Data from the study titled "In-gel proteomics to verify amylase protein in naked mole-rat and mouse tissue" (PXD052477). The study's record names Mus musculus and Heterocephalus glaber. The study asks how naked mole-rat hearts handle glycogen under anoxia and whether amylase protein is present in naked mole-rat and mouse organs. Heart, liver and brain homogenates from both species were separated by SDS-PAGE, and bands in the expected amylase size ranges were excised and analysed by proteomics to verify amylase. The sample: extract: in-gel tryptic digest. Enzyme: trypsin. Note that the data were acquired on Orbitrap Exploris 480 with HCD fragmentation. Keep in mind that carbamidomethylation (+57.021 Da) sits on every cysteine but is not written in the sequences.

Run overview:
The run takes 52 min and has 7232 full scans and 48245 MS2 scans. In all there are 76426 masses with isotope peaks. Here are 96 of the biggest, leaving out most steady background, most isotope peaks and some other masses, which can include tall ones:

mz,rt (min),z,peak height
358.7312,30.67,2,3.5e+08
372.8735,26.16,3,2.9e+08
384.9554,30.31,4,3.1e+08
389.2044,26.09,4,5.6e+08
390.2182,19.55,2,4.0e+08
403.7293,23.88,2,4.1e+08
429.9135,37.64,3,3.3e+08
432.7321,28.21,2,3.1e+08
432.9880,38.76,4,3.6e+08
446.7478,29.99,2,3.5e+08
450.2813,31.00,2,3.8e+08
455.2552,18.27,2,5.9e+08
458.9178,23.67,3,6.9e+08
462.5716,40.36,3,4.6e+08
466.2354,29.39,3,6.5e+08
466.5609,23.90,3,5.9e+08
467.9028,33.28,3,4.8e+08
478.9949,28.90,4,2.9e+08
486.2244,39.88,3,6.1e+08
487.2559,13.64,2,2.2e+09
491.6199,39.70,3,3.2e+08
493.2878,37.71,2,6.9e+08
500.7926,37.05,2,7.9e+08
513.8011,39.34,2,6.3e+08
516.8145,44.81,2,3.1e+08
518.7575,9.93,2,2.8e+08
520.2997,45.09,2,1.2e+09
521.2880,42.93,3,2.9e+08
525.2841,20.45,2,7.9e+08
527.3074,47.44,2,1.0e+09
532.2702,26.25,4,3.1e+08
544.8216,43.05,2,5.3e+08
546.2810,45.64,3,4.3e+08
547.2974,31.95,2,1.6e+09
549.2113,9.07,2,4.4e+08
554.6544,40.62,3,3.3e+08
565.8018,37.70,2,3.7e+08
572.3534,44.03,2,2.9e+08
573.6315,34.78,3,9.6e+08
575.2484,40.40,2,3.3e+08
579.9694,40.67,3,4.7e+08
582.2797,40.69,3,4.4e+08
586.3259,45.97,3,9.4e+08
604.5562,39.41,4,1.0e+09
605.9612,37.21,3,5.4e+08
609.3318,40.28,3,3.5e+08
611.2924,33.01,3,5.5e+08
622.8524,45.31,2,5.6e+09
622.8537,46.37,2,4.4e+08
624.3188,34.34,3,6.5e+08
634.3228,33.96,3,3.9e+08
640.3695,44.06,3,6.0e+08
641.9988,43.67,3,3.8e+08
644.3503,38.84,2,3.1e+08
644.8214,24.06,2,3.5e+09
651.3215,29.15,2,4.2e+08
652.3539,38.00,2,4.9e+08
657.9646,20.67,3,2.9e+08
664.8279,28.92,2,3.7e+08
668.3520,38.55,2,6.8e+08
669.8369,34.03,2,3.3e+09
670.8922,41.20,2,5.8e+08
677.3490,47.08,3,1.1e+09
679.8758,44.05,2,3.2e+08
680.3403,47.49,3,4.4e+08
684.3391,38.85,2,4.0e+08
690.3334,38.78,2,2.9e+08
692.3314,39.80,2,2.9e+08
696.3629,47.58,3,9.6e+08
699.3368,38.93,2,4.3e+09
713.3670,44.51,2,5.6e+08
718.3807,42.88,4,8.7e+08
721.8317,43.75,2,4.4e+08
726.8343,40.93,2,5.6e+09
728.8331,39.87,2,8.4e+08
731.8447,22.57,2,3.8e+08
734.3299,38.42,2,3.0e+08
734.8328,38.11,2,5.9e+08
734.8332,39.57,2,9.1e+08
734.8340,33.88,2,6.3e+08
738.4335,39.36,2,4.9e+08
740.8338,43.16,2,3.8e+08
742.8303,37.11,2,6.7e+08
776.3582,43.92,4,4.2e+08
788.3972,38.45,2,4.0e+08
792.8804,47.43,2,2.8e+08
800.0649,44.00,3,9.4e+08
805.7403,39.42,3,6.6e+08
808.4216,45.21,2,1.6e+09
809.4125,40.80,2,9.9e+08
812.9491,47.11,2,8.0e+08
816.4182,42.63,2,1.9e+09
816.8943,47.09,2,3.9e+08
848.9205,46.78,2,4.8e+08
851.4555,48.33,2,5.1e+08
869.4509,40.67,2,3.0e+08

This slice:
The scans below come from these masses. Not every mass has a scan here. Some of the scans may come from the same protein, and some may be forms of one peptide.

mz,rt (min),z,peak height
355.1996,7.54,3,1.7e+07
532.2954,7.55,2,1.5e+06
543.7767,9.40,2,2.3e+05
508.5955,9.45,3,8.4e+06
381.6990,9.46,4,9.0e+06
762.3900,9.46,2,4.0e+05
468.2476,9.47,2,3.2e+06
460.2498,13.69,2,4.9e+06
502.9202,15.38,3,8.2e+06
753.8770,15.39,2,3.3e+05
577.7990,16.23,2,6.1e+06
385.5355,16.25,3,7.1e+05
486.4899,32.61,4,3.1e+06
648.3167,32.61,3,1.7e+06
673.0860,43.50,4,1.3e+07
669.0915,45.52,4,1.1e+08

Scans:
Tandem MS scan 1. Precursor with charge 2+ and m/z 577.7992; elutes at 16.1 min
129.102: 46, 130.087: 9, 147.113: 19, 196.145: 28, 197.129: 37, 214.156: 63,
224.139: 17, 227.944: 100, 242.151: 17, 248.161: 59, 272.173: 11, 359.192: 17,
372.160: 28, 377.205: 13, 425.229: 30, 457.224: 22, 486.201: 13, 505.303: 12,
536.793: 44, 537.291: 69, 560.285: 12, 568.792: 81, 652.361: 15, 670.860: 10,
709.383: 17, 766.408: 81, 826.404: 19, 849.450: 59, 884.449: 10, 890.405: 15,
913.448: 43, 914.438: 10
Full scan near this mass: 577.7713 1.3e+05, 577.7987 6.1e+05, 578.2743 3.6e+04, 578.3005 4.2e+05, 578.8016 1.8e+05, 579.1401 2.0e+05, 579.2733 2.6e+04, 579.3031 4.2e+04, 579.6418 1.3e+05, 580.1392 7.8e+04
Annotation: 147.11 [y1+ +K] | 248.16 [y2+ +T] | 377.21 [y3+ +E] | 505.30 [y4+ +K] | 652.36 [y5+ +F] | 709.38 [y6+ +G] | 766.41 [y7+ +G] | 913.45 [y8+ +M(+15.99)] | 457.22 [y8++] | 242.15 [b2+ +QI] | 129.10 [y1-H2O+] | 130.09 [y1-NH3+] | 359.19 [y3-H2O+] | 849.45 [y8-CH4SO+] | 425.23 [y8-CH4SO++] | 224.14 [b2-H2O+] | 372.16 [b3-NH3+] | 486.20 [b5-NH3+] | 890.41 [b8-NH3+] | 214.16 [a2+] | 568.79 [precursor-H2O++]
Ranking: {"QIM(+15.99)GGFKETK": "99%"}

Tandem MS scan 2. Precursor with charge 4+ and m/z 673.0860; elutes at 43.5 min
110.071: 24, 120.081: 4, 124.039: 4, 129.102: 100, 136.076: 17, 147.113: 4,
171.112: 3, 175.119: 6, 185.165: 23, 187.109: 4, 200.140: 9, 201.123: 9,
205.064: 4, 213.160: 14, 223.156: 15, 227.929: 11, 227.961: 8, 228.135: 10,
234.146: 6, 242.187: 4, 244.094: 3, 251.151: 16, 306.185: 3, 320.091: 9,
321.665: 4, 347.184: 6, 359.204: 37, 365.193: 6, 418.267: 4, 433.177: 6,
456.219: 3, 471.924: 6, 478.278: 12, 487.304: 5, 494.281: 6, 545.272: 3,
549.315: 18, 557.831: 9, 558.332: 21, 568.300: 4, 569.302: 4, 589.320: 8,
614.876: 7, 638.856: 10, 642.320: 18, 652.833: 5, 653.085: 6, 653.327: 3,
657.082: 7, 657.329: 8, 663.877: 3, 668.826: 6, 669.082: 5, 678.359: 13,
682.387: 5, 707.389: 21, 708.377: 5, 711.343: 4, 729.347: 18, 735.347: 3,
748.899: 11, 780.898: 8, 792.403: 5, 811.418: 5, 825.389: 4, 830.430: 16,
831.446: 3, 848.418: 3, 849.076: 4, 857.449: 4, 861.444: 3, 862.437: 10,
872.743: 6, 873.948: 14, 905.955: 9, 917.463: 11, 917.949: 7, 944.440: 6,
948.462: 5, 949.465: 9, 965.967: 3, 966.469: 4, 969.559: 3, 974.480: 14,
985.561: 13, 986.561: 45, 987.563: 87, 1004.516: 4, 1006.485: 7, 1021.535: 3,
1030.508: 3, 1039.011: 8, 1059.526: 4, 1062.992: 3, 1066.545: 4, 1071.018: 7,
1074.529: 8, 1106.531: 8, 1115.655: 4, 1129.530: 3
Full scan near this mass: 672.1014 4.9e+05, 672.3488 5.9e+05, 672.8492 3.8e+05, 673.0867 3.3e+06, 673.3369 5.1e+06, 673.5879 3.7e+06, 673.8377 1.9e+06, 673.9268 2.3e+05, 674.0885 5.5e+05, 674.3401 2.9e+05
Annotation: 175.12 [y1+ +R] | 487.30 [y4+ +QAI] | 589.32 [y9++] | 638.86 [y10++ +V] | 707.39 [y11++ +H] | 471.92 [y11+++] | 780.90 [y12++ +M(+15.99)] | 862.44 [y13++ +Y] | 905.96 [y14++ +S] | 949.47 [y15++ +S] | 1006.49 [y16++ +N] | 1071.02 [y17++ +E] | 1106.53 [y18++ +A] | 251.15 [b2+ +HL] | 365.19 [b3+ +N] | 478.28 [b4+ +L] | 549.32 [b5+ +A] | 678.36 [b6+ +E] | 792.40 [b7+ +N] | 966.47 [b9+ +SS] | 1129.53 [b10+ +Y] | 748.90 [y12-CH4SO++] | 873.95 [y14-CH4SO++] | 917.46 [y15-CH4SO++] | 1039.01 [y17-CH4SO++] | 1074.53 [y18-CH4SO++] | 347.18 [b3-H2O+] | 948.46 [b9-H2O+] | 223.16 [a2+] | 657.08 [precursor-CH4SO++++] | 668.83 [precursor-NH3++++] | 110.07 [immonium H] | 136.08 [immonium Y] | 657.33 [precursor-CH4SO++++ M+1] | 669.08 [precursor-NH3++++ M+1]
Ranking: {"HLNLAENSSYM(+15.99)HVYRELEQAIR": "99%"}
Probable second peptide in the scan: IVIGM(+15.99)DVAASEFYHDGKYDLDFKSPADPSR, charge 5, m/z 672.72; its peaks: 213.16 [b2+] | 359.20 [y3+] | 545.27 [y5+] | 642.32 [y6+] | 857.45 [y8+] | 1004.52 [y9+]

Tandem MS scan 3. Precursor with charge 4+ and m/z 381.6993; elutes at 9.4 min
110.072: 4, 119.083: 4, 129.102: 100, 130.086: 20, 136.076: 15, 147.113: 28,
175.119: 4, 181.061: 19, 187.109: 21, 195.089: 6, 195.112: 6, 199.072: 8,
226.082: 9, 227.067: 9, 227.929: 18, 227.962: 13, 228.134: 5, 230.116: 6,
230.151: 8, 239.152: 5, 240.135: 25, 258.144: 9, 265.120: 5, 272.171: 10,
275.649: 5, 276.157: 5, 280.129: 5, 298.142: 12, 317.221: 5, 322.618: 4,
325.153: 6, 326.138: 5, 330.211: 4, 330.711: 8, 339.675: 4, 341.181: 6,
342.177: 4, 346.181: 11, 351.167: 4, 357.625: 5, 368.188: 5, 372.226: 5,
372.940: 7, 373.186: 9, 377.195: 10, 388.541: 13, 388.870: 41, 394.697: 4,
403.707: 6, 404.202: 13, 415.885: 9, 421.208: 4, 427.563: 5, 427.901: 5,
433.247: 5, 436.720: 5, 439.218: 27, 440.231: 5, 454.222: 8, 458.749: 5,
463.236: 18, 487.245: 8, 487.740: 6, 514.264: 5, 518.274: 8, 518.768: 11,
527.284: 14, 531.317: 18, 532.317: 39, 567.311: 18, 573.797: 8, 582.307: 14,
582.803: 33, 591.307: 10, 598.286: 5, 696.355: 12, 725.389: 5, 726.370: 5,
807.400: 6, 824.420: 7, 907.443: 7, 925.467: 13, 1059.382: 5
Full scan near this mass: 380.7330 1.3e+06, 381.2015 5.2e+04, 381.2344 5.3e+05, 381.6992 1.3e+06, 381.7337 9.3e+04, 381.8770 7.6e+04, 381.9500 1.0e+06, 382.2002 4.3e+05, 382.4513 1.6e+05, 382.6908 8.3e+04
Annotation: 147.11 [y1+ +K] | 276.16 [y2+ +E] | 439.22 [y3+ +Y] | 567.31 [y4+ +K] | 696.36 [y5+ +E] | 824.42 [y6+ +Q] | 925.47 [y7+ +T] | 463.24 [y7++] | 527.28 [y8++ +K] | 591.31 [y9++ +Q] | 427.56 [y10+++ +V] | 129.10 [y1-H2O+] | 130.09 [y1-NH3+] | 258.14 [y2-H2O+] | 421.21 [y3-H2O+] | 275.65 [y4-NH3++] | 339.68 [y5-H2O++] | 807.40 [y6-NH3+] | 403.71 [y6-H2O++] | 404.20 [y6-NH3++] | 907.44 [y7-H2O+] | 454.22 [y7-H2O++] | 518.27 [y8-H2O++] | 518.77 [y8-NH3++] | 582.31 [y9-H2O++] | 582.80 [y9-NH3++] | 226.08 [b2-H2O+] | 227.07 [b2-NH3+] | 325.15 [b3-H2O+] | 326.14 [b3-NH3+] | 342.18 [b6-NH3++] | 377.20 [precursor-H2O++++] | 136.08 [immonium Y] | 427.90 [y10+++ M+1]
Ranking: {"QDVQKTQEKYEK": "99%"}

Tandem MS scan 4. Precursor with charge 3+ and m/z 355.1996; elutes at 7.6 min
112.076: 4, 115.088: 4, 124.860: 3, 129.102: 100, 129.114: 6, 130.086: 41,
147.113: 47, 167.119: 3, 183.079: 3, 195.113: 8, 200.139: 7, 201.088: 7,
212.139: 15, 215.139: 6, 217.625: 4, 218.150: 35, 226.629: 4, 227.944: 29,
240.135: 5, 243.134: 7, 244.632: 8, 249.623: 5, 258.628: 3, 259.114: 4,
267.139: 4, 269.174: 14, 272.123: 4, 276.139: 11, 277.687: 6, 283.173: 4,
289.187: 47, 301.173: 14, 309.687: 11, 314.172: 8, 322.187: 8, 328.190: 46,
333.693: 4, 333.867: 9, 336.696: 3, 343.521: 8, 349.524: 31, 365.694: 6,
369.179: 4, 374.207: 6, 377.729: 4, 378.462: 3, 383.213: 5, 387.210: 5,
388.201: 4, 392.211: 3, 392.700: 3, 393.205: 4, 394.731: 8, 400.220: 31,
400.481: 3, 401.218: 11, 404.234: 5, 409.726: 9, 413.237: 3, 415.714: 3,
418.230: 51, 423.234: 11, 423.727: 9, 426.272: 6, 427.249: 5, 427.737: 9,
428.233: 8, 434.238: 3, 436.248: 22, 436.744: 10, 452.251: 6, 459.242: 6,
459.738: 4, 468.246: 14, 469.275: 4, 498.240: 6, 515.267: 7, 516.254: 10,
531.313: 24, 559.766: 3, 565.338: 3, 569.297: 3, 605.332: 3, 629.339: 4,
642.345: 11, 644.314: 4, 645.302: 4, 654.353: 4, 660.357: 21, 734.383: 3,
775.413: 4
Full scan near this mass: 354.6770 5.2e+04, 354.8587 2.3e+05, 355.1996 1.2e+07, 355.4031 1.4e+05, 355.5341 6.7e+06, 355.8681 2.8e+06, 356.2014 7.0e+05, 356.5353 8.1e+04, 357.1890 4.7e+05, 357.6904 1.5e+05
Annotation: 147.11 [y1+ +K] | 218.15 [y2+ +A] | 289.19 [y3+ +A] | 418.23 [y4+ +E] | 531.31 [y5+ +L] | 660.36 [y6+ +E] | 394.73 [y7++ +K] | 468.25 [y8++ +M(+15.99)] | 276.14 [b2+ +KM(+15.99)] | 404.23 [b3+ +K] | 267.14 [b4++ +E] | 775.41 [b6+ +LE] | 388.20 [b6++] | 423.73 [b7++ +A] | 459.24 [b8++ +A] | 129.10 [y1-H2O+] | 130.09 [y1-NH3+] | 200.14 [y2-H2O+] | 400.22 [y4-H2O+] | 642.35 [y6-H2O+] | 436.25 [y8-CH4SO++] | 459.74 [y8-NH3++] | 212.14 [b2-CH4SO+] | 259.11 [b2-NH3+] | 387.21 [b3-NH3+] | 469.28 [b4-CH4SO+] | 515.27 [b4-H2O+] | 516.25 [b4-NH3+] | 258.63 [b4-NH3++] | 629.34 [b5-NH3+] | 333.87 [precursor-CH4SO+++] | 349.52 [precursor-NH3+++] | 201.09 [internal EA] | 215.14 [internal EL-CO] | 243.13 [internal EL] | 272.12 [internal EAA] | 314.17 [internal LEA]
Ranking: {"KM(+15.99)KELEAAK": "99%"}

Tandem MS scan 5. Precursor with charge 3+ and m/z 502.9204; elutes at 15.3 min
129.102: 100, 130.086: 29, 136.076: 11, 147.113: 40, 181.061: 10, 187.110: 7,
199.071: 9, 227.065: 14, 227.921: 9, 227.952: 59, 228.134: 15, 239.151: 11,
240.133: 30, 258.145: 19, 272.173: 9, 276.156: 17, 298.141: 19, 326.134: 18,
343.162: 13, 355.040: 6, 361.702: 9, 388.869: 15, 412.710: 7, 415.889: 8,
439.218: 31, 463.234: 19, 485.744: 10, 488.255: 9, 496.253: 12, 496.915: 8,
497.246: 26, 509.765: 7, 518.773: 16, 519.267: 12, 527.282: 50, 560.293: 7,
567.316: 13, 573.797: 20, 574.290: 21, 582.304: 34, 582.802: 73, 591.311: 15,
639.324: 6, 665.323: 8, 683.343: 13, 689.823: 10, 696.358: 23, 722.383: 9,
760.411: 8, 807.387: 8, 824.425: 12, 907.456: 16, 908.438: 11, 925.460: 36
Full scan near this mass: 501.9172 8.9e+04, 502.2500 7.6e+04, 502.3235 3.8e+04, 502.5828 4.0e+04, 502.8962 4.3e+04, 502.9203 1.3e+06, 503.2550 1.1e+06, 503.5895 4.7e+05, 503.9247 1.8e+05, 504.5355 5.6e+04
Against scan 3, this peptide measures about 17.03 Da lighter. The peaks in common include scan 3's y3+, y4+, y5+, y6+, y7+, y7++, y8++ and y9++.
Annotation: 147.11 [y1+ +K] | 276.16 [y2+ +E] | 439.22 [y3+ +Y] | 567.32 [y4+ +K] | 696.36 [y5+ +E] | 824.43 [y6+ +Q] | 412.71 [y6++] | 925.46 [y7+ +T] | 463.23 [y7++] | 527.28 [y8++ +K] | 591.31 [y9++ +Q] | 227.07 [b2+ +(-17.03)-QD] | 326.13 [b3+ +V] | 683.34 [b6+ +QKT] | 129.10 [y1-H2O+] | 130.09 [y1-NH3+] | 258.15 [y2-H2O+] | 807.39 [y6-NH3+] | 907.46 [y7-H2O+] | 908.44 [y7-NH3+] | 518.77 [y8-NH3++] | 582.30 [y9-H2O++] | 582.80 [y9-NH3++] | 665.32 [b6-H2O+] | 199.07 [a2+] | 298.14 [a3+] | 496.92 [precursor-H2O+++] | 497.25 [precursor-NH3+++] | 228.13 [internal VQ] | 343.16 [internal DVQ] | 136.08 [immonium Y]
Ranking: {"(-17.03)-QDVQKTQEKYEK": "99%"}

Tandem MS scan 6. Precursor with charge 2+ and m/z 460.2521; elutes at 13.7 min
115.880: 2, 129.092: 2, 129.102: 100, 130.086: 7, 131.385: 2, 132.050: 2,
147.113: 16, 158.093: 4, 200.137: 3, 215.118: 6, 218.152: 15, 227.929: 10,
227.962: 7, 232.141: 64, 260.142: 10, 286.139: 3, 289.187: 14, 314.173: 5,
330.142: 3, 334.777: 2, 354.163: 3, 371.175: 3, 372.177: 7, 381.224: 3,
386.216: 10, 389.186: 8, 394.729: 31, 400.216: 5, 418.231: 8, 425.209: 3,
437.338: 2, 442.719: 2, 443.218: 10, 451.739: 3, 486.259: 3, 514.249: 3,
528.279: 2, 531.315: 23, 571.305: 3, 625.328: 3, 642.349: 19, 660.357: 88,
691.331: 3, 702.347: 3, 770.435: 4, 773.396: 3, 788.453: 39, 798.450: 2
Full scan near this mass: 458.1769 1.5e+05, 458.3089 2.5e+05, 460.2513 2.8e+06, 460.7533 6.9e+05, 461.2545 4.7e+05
Relative to scan 4, the neutral mass is about 144.09 Da lighter. Recurring here: that scan's y1+, y2+, y3+, y4+, y5+, y6+ and y7++. Moved by the same mass: that scan's b3+ to 260.14 (b2+ here).
Annotation: 147.11 [y1+ +K] | 218.15 [y2+ +A] | 289.19 [y3+ +A] | 418.23 [y4+ +E] | 531.32 [y5+ +L] | 660.36 [y6+ +E] | 788.45 [y7+ +K] | 394.73 [y7++] | 260.14 [b2+ +MK] | 389.19 [b3+ +E] | 702.35 [b6+ +LEA] | 129.10 [y1-H2O+] | 130.09 [y1-NH3+] | 400.22 [y4-H2O+] | 642.35 [y6-H2O+] | 770.44 [y7-H2O+] | 386.22 [y7-NH3++] | 371.18 [b3-H2O+] | 451.74 [precursor-NH3++] | 314.17 [internal LEA] | 354.16 [internal ELE-H2O] | 372.18 [internal ELE]
Ranking: {"MKELEAAK": "99%"}

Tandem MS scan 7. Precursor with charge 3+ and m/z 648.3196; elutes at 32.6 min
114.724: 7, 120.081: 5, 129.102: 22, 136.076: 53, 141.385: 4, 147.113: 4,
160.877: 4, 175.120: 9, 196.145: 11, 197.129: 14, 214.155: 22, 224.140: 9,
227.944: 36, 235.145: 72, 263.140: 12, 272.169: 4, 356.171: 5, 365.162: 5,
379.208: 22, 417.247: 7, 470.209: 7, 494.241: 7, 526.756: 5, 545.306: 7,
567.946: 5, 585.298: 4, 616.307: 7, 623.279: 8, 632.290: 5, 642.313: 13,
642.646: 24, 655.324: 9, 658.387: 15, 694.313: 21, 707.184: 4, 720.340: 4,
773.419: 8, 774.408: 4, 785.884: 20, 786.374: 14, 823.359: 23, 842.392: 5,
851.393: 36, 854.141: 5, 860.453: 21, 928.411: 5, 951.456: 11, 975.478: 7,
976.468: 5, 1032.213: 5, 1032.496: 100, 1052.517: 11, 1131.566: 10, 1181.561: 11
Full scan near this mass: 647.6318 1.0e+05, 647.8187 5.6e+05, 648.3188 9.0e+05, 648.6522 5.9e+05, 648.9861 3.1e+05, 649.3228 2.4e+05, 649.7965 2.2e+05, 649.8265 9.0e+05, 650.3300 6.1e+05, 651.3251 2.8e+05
Annotation: 175.12 [y1+ +R] | 379.21 [y3+ +GF] | 494.24 [y4+ +D] | 623.28 [y5+ +E] | 694.31 [y6+ +A] | 823.36 [y7+ +E] | 951.46 [y8+ +K] | 1052.52 [y9+ +T] | 526.76 [y9++] | 1181.56 [y10+ +E] | 655.32 [y11++ +K] | 785.88 [y14++ +GGF] | 851.39 [y15++ +M] | 720.34 [y12-NH3++] | 842.39 [y15-H2O++] | 224.14 [b2-H2O+] | 356.17 [b3-NH3+] | 470.21 [b5-NH3+] | 975.48 [b9-NH3+] | 616.31 [b11-H2O++] | 214.16 [a2+] | 642.31 [precursor-H2O+++] | 642.65 [precursor-NH3+++] | 120.08 [immonium F]
Ranking: {"QIMGGFKETKEAEDGFR": "99%"}

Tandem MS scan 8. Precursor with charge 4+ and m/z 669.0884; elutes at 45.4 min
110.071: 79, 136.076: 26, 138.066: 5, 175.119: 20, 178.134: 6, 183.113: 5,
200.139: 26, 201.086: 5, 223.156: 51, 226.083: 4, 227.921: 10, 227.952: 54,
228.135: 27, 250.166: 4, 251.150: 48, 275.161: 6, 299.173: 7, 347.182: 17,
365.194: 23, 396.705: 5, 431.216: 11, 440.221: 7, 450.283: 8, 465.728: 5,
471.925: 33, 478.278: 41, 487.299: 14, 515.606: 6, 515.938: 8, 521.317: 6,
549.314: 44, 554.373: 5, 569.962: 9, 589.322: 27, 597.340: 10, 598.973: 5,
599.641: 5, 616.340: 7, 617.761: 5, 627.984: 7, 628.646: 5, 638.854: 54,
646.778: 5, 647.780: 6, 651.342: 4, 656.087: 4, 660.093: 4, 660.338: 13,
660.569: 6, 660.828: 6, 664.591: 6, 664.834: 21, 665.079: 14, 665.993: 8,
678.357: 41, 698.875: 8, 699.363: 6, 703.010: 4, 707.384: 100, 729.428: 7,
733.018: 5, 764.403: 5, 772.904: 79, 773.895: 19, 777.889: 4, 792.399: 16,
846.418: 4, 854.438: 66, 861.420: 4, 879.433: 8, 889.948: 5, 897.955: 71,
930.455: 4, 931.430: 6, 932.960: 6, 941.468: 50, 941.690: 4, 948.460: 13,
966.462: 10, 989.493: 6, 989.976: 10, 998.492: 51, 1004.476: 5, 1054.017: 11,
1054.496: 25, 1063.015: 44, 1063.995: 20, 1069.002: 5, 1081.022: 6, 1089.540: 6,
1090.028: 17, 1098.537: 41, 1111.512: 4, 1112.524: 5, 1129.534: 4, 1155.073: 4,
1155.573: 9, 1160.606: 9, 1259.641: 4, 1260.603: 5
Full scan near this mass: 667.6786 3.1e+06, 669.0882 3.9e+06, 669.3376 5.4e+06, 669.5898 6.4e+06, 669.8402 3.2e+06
Relative to scan 2, this peptide measures about 15.99 Da lighter. Recurring here: scan 2's b9+, b10+, y1+, y4+, y9++, y10++, y11++ and y11+++. Shifted by that mass, divided by the ion's charge: scan 2's y12++ to 772.90, y13++ to 854.44, y14++ to 897.96, y15++ to 941.47, y16++ to 998.49.
Annotation: 175.12 [y1+ +R] | 487.30 [y4+ +QAI] | 616.34 [y5+ +E] | 729.43 [y6+ +L] | 589.32 [y9++ +YRE] | 638.85 [y10++ +V] | 707.38 [y11++ +H] | 471.93 [y11+++] | 772.90 [y12++ +M] | 515.61 [y12+++] | 854.44 [y13++ +Y] | 569.96 [y13+++] | 897.96 [y14++ +S] | 598.97 [y14+++] | 941.47 [y15++ +S] | 627.98 [y15+++] | 998.49 [y16++ +N] | 665.99 [y16+++] | 1063.02 [y17++ +E] | 1098.54 [y18++ +A] | 1155.07 [y19++ +L] | 251.15 [b2+ +HL] | 365.19 [b3+ +N] | 478.28 [b4+ +L] | 549.31 [b5+ +A] | 275.16 [b5++] | 678.36 [b6+ +E] | 792.40 [b7+ +N] | 396.71 [b7++] | 879.43 [b8+ +S] | 440.22 [b8++] | 966.46 [b9+ +S] | 1129.53 [b10+ +Y] | 1160.61 [y9-NH3+] | 698.88 [y11-NH3++] | 932.96 [y15-NH3++] | 989.49 [y16-H2O++] | 989.98 [y16-NH3++] | 1054.02 [y17-H2O++] | 1054.50 [y17-NH3++] | 1090.03 [y18-NH3++] | 1259.64 [y21-H2O++] | 347.18 [b3-H2O+] | 861.42 [b8-H2O+] | 431.22 [b8-H2O++] | 948.46 [b9-H2O+] | 1111.51 [b10-H2O+] | 223.16 [a2+] | 450.28 [a4+] | 521.32 [a5+] | 764.40 [a7+] | 664.59 [precursor-H2O++++] | 664.83 [precursor-NH3++++] | 200.14 [internal LN-CO] | 201.09 [internal AE] | 228.14 [internal LN] | 299.17 [internal NLA] | 110.07 [immonium H] | 136.08 [immonium Y] | 515.94 [y12+++ M+1] | 665.08 [precursor-NH3++++ M+1] | 1112.52 [b10-H2O+ M+1] | 1155.57 [y19++ M+1]
Ranking: {"HLNLAENSSYMHVYRELEQAIR": "99%"}

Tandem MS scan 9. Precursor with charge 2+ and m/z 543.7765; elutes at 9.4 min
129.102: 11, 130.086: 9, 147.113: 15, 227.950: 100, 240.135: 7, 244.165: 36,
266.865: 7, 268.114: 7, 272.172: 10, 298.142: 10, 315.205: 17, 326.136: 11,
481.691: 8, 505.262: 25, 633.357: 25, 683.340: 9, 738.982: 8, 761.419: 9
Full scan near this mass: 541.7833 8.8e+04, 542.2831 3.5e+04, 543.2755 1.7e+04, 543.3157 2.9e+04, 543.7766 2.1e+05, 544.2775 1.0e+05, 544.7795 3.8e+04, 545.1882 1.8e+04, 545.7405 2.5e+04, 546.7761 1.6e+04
Relative to scan 5, the neutral mass is about 420.20 Da lighter. Recurring here: scan 5's b3+, b6+ and y1+. Shifted by that mass: that scan's y7+ to 505.26 (y4+ here).
Annotation: 147.11 [y1+ +K] | 505.26 [y4+ +TQE] | 633.36 [y5+ +K] | 761.42 [y6+ +Q] | 326.14 [b3+ +(-17.03)-QDV] | 683.34 [b6+ +QKT] | 129.10 [y1-H2O+] | 130.09 [y1-NH3+] | 298.14 [a3+]
Ranking: {"(-17.03)-QDVQKTQEK": "99%"}

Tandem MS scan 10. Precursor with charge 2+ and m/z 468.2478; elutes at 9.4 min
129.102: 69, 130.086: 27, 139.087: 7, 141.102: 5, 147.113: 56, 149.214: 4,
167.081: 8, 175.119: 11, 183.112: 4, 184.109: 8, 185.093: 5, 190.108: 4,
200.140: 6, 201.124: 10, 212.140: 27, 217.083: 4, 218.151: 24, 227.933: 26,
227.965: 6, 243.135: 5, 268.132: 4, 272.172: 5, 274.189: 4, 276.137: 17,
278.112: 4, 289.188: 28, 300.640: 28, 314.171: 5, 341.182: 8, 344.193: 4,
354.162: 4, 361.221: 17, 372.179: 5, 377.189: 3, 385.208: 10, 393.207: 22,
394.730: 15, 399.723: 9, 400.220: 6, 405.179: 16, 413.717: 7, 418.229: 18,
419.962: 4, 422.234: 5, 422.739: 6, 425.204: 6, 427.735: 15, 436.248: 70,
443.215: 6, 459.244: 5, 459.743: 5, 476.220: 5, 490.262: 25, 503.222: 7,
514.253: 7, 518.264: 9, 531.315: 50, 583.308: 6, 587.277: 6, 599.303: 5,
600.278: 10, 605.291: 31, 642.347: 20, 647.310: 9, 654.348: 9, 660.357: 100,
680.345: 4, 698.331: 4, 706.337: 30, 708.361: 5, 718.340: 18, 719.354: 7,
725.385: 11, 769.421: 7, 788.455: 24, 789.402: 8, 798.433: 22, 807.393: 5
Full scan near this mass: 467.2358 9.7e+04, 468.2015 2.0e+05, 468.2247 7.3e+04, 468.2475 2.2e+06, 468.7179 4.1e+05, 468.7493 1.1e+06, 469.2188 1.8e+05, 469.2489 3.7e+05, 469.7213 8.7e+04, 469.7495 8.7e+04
Against scan 6, this peptide measures about 15.99 Da heavier. Recurring here: that scan's y1+, y2+, y3+, y4+, y5+, y6+, y7+ and y7++. Shifted by that mass: scan 6's b2+ to 276.14, b3+ to 405.18, b6+ to 718.34.
Annotation: 147.11 [y1+ +K] | 218.15 [y2+ +A] | 289.19 [y3+ +A] | 418.23 [y4+ +E] | 531.32 [y5+ +L] | 660.36 [y6+ +E] | 788.46 [y7+ +K] | 394.73 [y7++] | 276.14 [b2+ +M(+15.99)K] | 405.18 [b3+ +E] | 518.26 [b4+ +L] | 647.31 [b5+ +E] | 718.34 [b6+ +A] | 129.10 [y1-H2O+] | 130.09 [y1-NH3+] | 200.14 [y2-H2O+] | 201.12 [y2-NH3+] | 400.22 [y4-H2O+] | 642.35 [y6-H2O+] | 212.14 [b2-CH4SO+] | 341.18 [b3-CH4SO+] | 583.31 [b5-CH4SO+] | 654.35 [b6-CH4SO+] | 725.39 [b7-CH4SO+] | 377.19 [a3+] | 436.25 [precursor-CH4SO++] | 459.24 [precursor-H2O++] | 243.14 [internal EL] | 314.17 [internal LEA] | 372.18 [internal ELE] | 385.21 [internal LEAA] | 443.22 [internal ELEA] | 459.74 [precursor-H2O++ M+1]
Ranking: {"M(+15.99)KELEAAK": "99%"}

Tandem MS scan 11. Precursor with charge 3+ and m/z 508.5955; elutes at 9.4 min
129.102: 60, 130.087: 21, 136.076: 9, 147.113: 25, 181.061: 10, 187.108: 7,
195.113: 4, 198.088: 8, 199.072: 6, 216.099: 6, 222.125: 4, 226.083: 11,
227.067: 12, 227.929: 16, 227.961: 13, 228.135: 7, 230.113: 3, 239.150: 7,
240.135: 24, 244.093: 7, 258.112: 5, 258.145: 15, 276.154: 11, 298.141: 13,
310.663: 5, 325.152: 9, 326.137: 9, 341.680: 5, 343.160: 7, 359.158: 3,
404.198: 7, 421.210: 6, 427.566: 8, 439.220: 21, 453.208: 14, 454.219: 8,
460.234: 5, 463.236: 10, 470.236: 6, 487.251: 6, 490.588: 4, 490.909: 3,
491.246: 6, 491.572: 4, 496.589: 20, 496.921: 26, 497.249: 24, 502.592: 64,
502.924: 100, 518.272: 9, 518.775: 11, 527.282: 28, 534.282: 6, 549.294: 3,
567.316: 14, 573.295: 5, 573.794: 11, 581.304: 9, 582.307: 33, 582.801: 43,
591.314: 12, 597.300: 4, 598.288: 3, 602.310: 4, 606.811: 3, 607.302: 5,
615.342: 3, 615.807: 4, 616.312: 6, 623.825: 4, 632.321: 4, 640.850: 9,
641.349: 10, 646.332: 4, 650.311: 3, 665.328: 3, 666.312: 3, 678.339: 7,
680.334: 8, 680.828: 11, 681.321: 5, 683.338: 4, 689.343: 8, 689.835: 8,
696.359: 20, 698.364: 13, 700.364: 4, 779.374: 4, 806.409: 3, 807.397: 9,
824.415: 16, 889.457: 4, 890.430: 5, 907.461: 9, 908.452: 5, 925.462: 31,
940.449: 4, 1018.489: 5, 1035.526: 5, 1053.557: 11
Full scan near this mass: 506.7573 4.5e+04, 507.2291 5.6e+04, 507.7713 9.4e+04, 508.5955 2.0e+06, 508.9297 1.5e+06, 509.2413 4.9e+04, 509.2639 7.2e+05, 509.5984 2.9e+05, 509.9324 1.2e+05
The same neutral mass as scan 3, at another charge and at about the same time. The peaks in common include that scan's y4+, y5+, y6+, y7+, y7++, y8++, y9++ and y10+++.
Annotation: 147.11 [y1+ +K] | 276.15 [y2+ +E] | 439.22 [y3+ +Y] | 567.32 [y4+ +K] | 696.36 [y5+ +E] | 824.42 [y6+ +Q] | 925.46 [y7+ +T] | 463.24 [y7++] | 1053.56 [y8+ +K] | 527.28 [y8++] | 591.31 [y9++ +Q] | 640.85 [y10++ +V] | 427.57 [y10+++] | 698.36 [y11++ +D] | 244.09 [b2+ +QD] | 343.16 [b3+ +V] | 700.36 [b6+ +QKT] | 689.34 [b11++] | 129.10 [y1-H2O+] | 130.09 [y1-NH3+] | 258.15 [y2-H2O+] | 421.21 [y3-H2O+] | 678.34 [y5-H2O+] | 806.41 [y6-H2O+] | 807.40 [y6-NH3+] | 404.20 [y6-NH3++] | 907.46 [y7-H2O+] | 518.27 [y8-H2O++] | 518.78 [y8-NH3++] | 582.31 [y9-H2O++] | 582.80 [y9-NH3++] | 226.08 [b2-H2O+] | 227.07 [b2-NH3+] | 325.15 [b3-H2O+] | 326.14 [b3-NH3+] | 453.21 [b4-H2O+] | 581.30 [b5-H2O+] | 683.34 [b6-NH3+] | 341.68 [b6-H2O++] | 940.45 [b8-NH3+] | 470.24 [b8-H2O++] | 534.28 [b9-H2O++] | 615.81 [b10-H2O++] | 680.33 [b11-H2O++] | 680.83 [b11-NH3++] | 216.10 [a2+] | 502.59 [precursor-H2O+++] | 502.92 [precursor-NH3+++] | 228.14 [internal VQ] | 230.11 [internal TQ] | 359.16 [internal TQE] | 487.25 [internal KTQE] | 136.08 [immonium Y] | 641.35 [y10++ M+1]
Ranking: {"QDVQKTQEKYEK": "99%"}

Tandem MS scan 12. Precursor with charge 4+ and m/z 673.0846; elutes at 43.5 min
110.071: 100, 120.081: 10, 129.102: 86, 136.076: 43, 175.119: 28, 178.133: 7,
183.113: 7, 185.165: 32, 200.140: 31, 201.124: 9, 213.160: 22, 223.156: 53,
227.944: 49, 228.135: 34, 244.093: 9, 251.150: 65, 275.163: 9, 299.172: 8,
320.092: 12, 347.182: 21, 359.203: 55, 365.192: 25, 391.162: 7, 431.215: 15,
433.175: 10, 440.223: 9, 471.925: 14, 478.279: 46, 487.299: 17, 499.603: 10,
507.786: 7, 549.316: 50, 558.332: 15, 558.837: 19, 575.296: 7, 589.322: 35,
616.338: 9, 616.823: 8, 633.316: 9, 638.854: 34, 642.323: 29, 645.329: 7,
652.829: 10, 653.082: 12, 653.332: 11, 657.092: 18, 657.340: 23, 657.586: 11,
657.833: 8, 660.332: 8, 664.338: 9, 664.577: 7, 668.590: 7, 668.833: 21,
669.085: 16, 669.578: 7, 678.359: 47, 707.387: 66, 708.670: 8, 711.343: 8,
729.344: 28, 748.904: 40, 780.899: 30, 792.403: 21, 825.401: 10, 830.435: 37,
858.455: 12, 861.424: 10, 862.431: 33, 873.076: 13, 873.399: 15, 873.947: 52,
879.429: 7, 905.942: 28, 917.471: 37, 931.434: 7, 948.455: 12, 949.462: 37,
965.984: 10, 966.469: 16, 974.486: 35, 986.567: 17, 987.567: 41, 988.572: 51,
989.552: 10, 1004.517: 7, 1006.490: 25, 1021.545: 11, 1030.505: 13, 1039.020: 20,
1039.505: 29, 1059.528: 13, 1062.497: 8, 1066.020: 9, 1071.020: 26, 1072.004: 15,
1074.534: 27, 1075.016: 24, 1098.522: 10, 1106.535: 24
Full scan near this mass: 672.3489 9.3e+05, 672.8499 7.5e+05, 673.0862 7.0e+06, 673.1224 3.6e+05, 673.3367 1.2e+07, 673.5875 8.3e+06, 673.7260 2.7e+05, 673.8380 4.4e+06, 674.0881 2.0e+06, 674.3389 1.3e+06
The same precursor as scan 2 and at about the same time. Recurring here: that scan's y11+++, y12++, y13++, y14++, y15++, y16++, y17++ and y18++.
Annotation: 175.12 [y1+ +R] | 487.30 [y4+ +QAI] | 616.34 [y5+ +E] | 858.46 [y7+ +EL] | 507.79 [y8++ +R] | 589.32 [y9++ +Y] | 638.85 [y10++ +V] | 707.39 [y11++ +H] | 471.93 [y11+++] | 780.90 [y12++ +M(+15.99)] | 862.43 [y13++ +Y] | 575.30 [y13+++] | 905.94 [y14++ +S] | 949.46 [y15++ +S] | 633.32 [y15+++] | 1006.49 [y16++ +N] | 1071.02 [y17++ +E] | 1106.54 [y18++ +A] | 251.15 [b2+ +HL] | 365.19 [b3+ +N] | 478.28 [b4+ +L] | 549.32 [b5+ +A] | 275.16 [b5++] | 678.36 [b6+ +E] | 792.40 [b7+ +N] | 879.43 [b8+ +S] | 440.22 [b8++] | 966.47 [b9+ +S] | 748.90 [y12-CH4SO++] | 830.44 [y13-CH4SO++] | 873.95 [y14-CH4SO++] | 917.47 [y15-CH4SO++] | 974.49 [y16-CH4SO++] | 1062.50 [y17-NH3++] | 1074.53 [y18-CH4SO++] | 347.18 [b3-H2O+] | 861.42 [b8-H2O+] | 431.22 [b8-H2O++] | 948.46 [b9-H2O+] | 223.16 [a2+] | 668.59 [precursor-H2O++++] | 668.83 [precursor-NH3++++] | 200.14 [internal LN-CO] | 228.14 [internal LN] | 244.09 [internal EN] | 299.17 [internal NLA] | 110.07 [immonium H] | 136.08 [immonium Y] | 669.09 [precursor-NH3++++ M+1]
Ranking: {"HLNLAENSSYM(+15.99)HVYRELEQAIR": "99%"}
Probable second peptide in the scan: IVIGM(+15.99)DVAASEFYHDGKYDLDFKSPADPSR, charge 5, m/z 672.72; its peaks: 213.16 [b2+] | 359.20 [y3+] | 642.32 [y6+] | 645.33 [b6+] | 1004.52 [y9+]

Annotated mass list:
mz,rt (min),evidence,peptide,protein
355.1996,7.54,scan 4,KM(+15.99)KELEAAK,Pacsin1
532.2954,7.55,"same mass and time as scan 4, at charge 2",KM(+15.99)KELEAAK,Pacsin1
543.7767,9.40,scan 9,(-17.03)-QDVQKTQEK,Pacsin1
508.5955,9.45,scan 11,QDVQKTQEKYEK,Pacsin1
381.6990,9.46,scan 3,QDVQKTQEKYEK,Pacsin1
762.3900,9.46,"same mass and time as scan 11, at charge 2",QDVQKTQEKYEK,Pacsin1
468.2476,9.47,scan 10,M(+15.99)KELEAAK,Pacsin1
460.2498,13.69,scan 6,MKELEAAK,Pacsin1
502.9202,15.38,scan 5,(-17.03)-QDVQKTQEKYEK,Pacsin1
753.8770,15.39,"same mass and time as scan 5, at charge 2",(-17.03)-QDVQKTQEKYEK,Pacsin1
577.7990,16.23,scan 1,QIM(+15.99)GGFKETK,Pacsin1
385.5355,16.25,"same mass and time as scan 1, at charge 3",QIM(+15.99)GGFKETK,Pacsin1
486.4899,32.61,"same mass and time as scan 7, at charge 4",QIMGGFKETKEAEDGFR,Pacsin1
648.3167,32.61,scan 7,QIMGGFKETKEAEDGFR,Pacsin1
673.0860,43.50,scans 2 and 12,HLNLAENSSYM(+15.99)HVYRELEQAIR,Pacsin1
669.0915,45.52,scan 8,HLNLAENSSYMHVYRELEQAIR,Pacsin1

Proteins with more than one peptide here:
- Scans 1, 2, 3, 4, 5, 6, 7, 8, 9, 10, 11 and 12: 7 peptides of Protein kinase C and casein kinase substrate in neurons protein 1 (Pacsin1, Q61644, Mus musculus). These scans cover residues 121-137, 146-154, 197-208 and 252-273 of its 441 residues.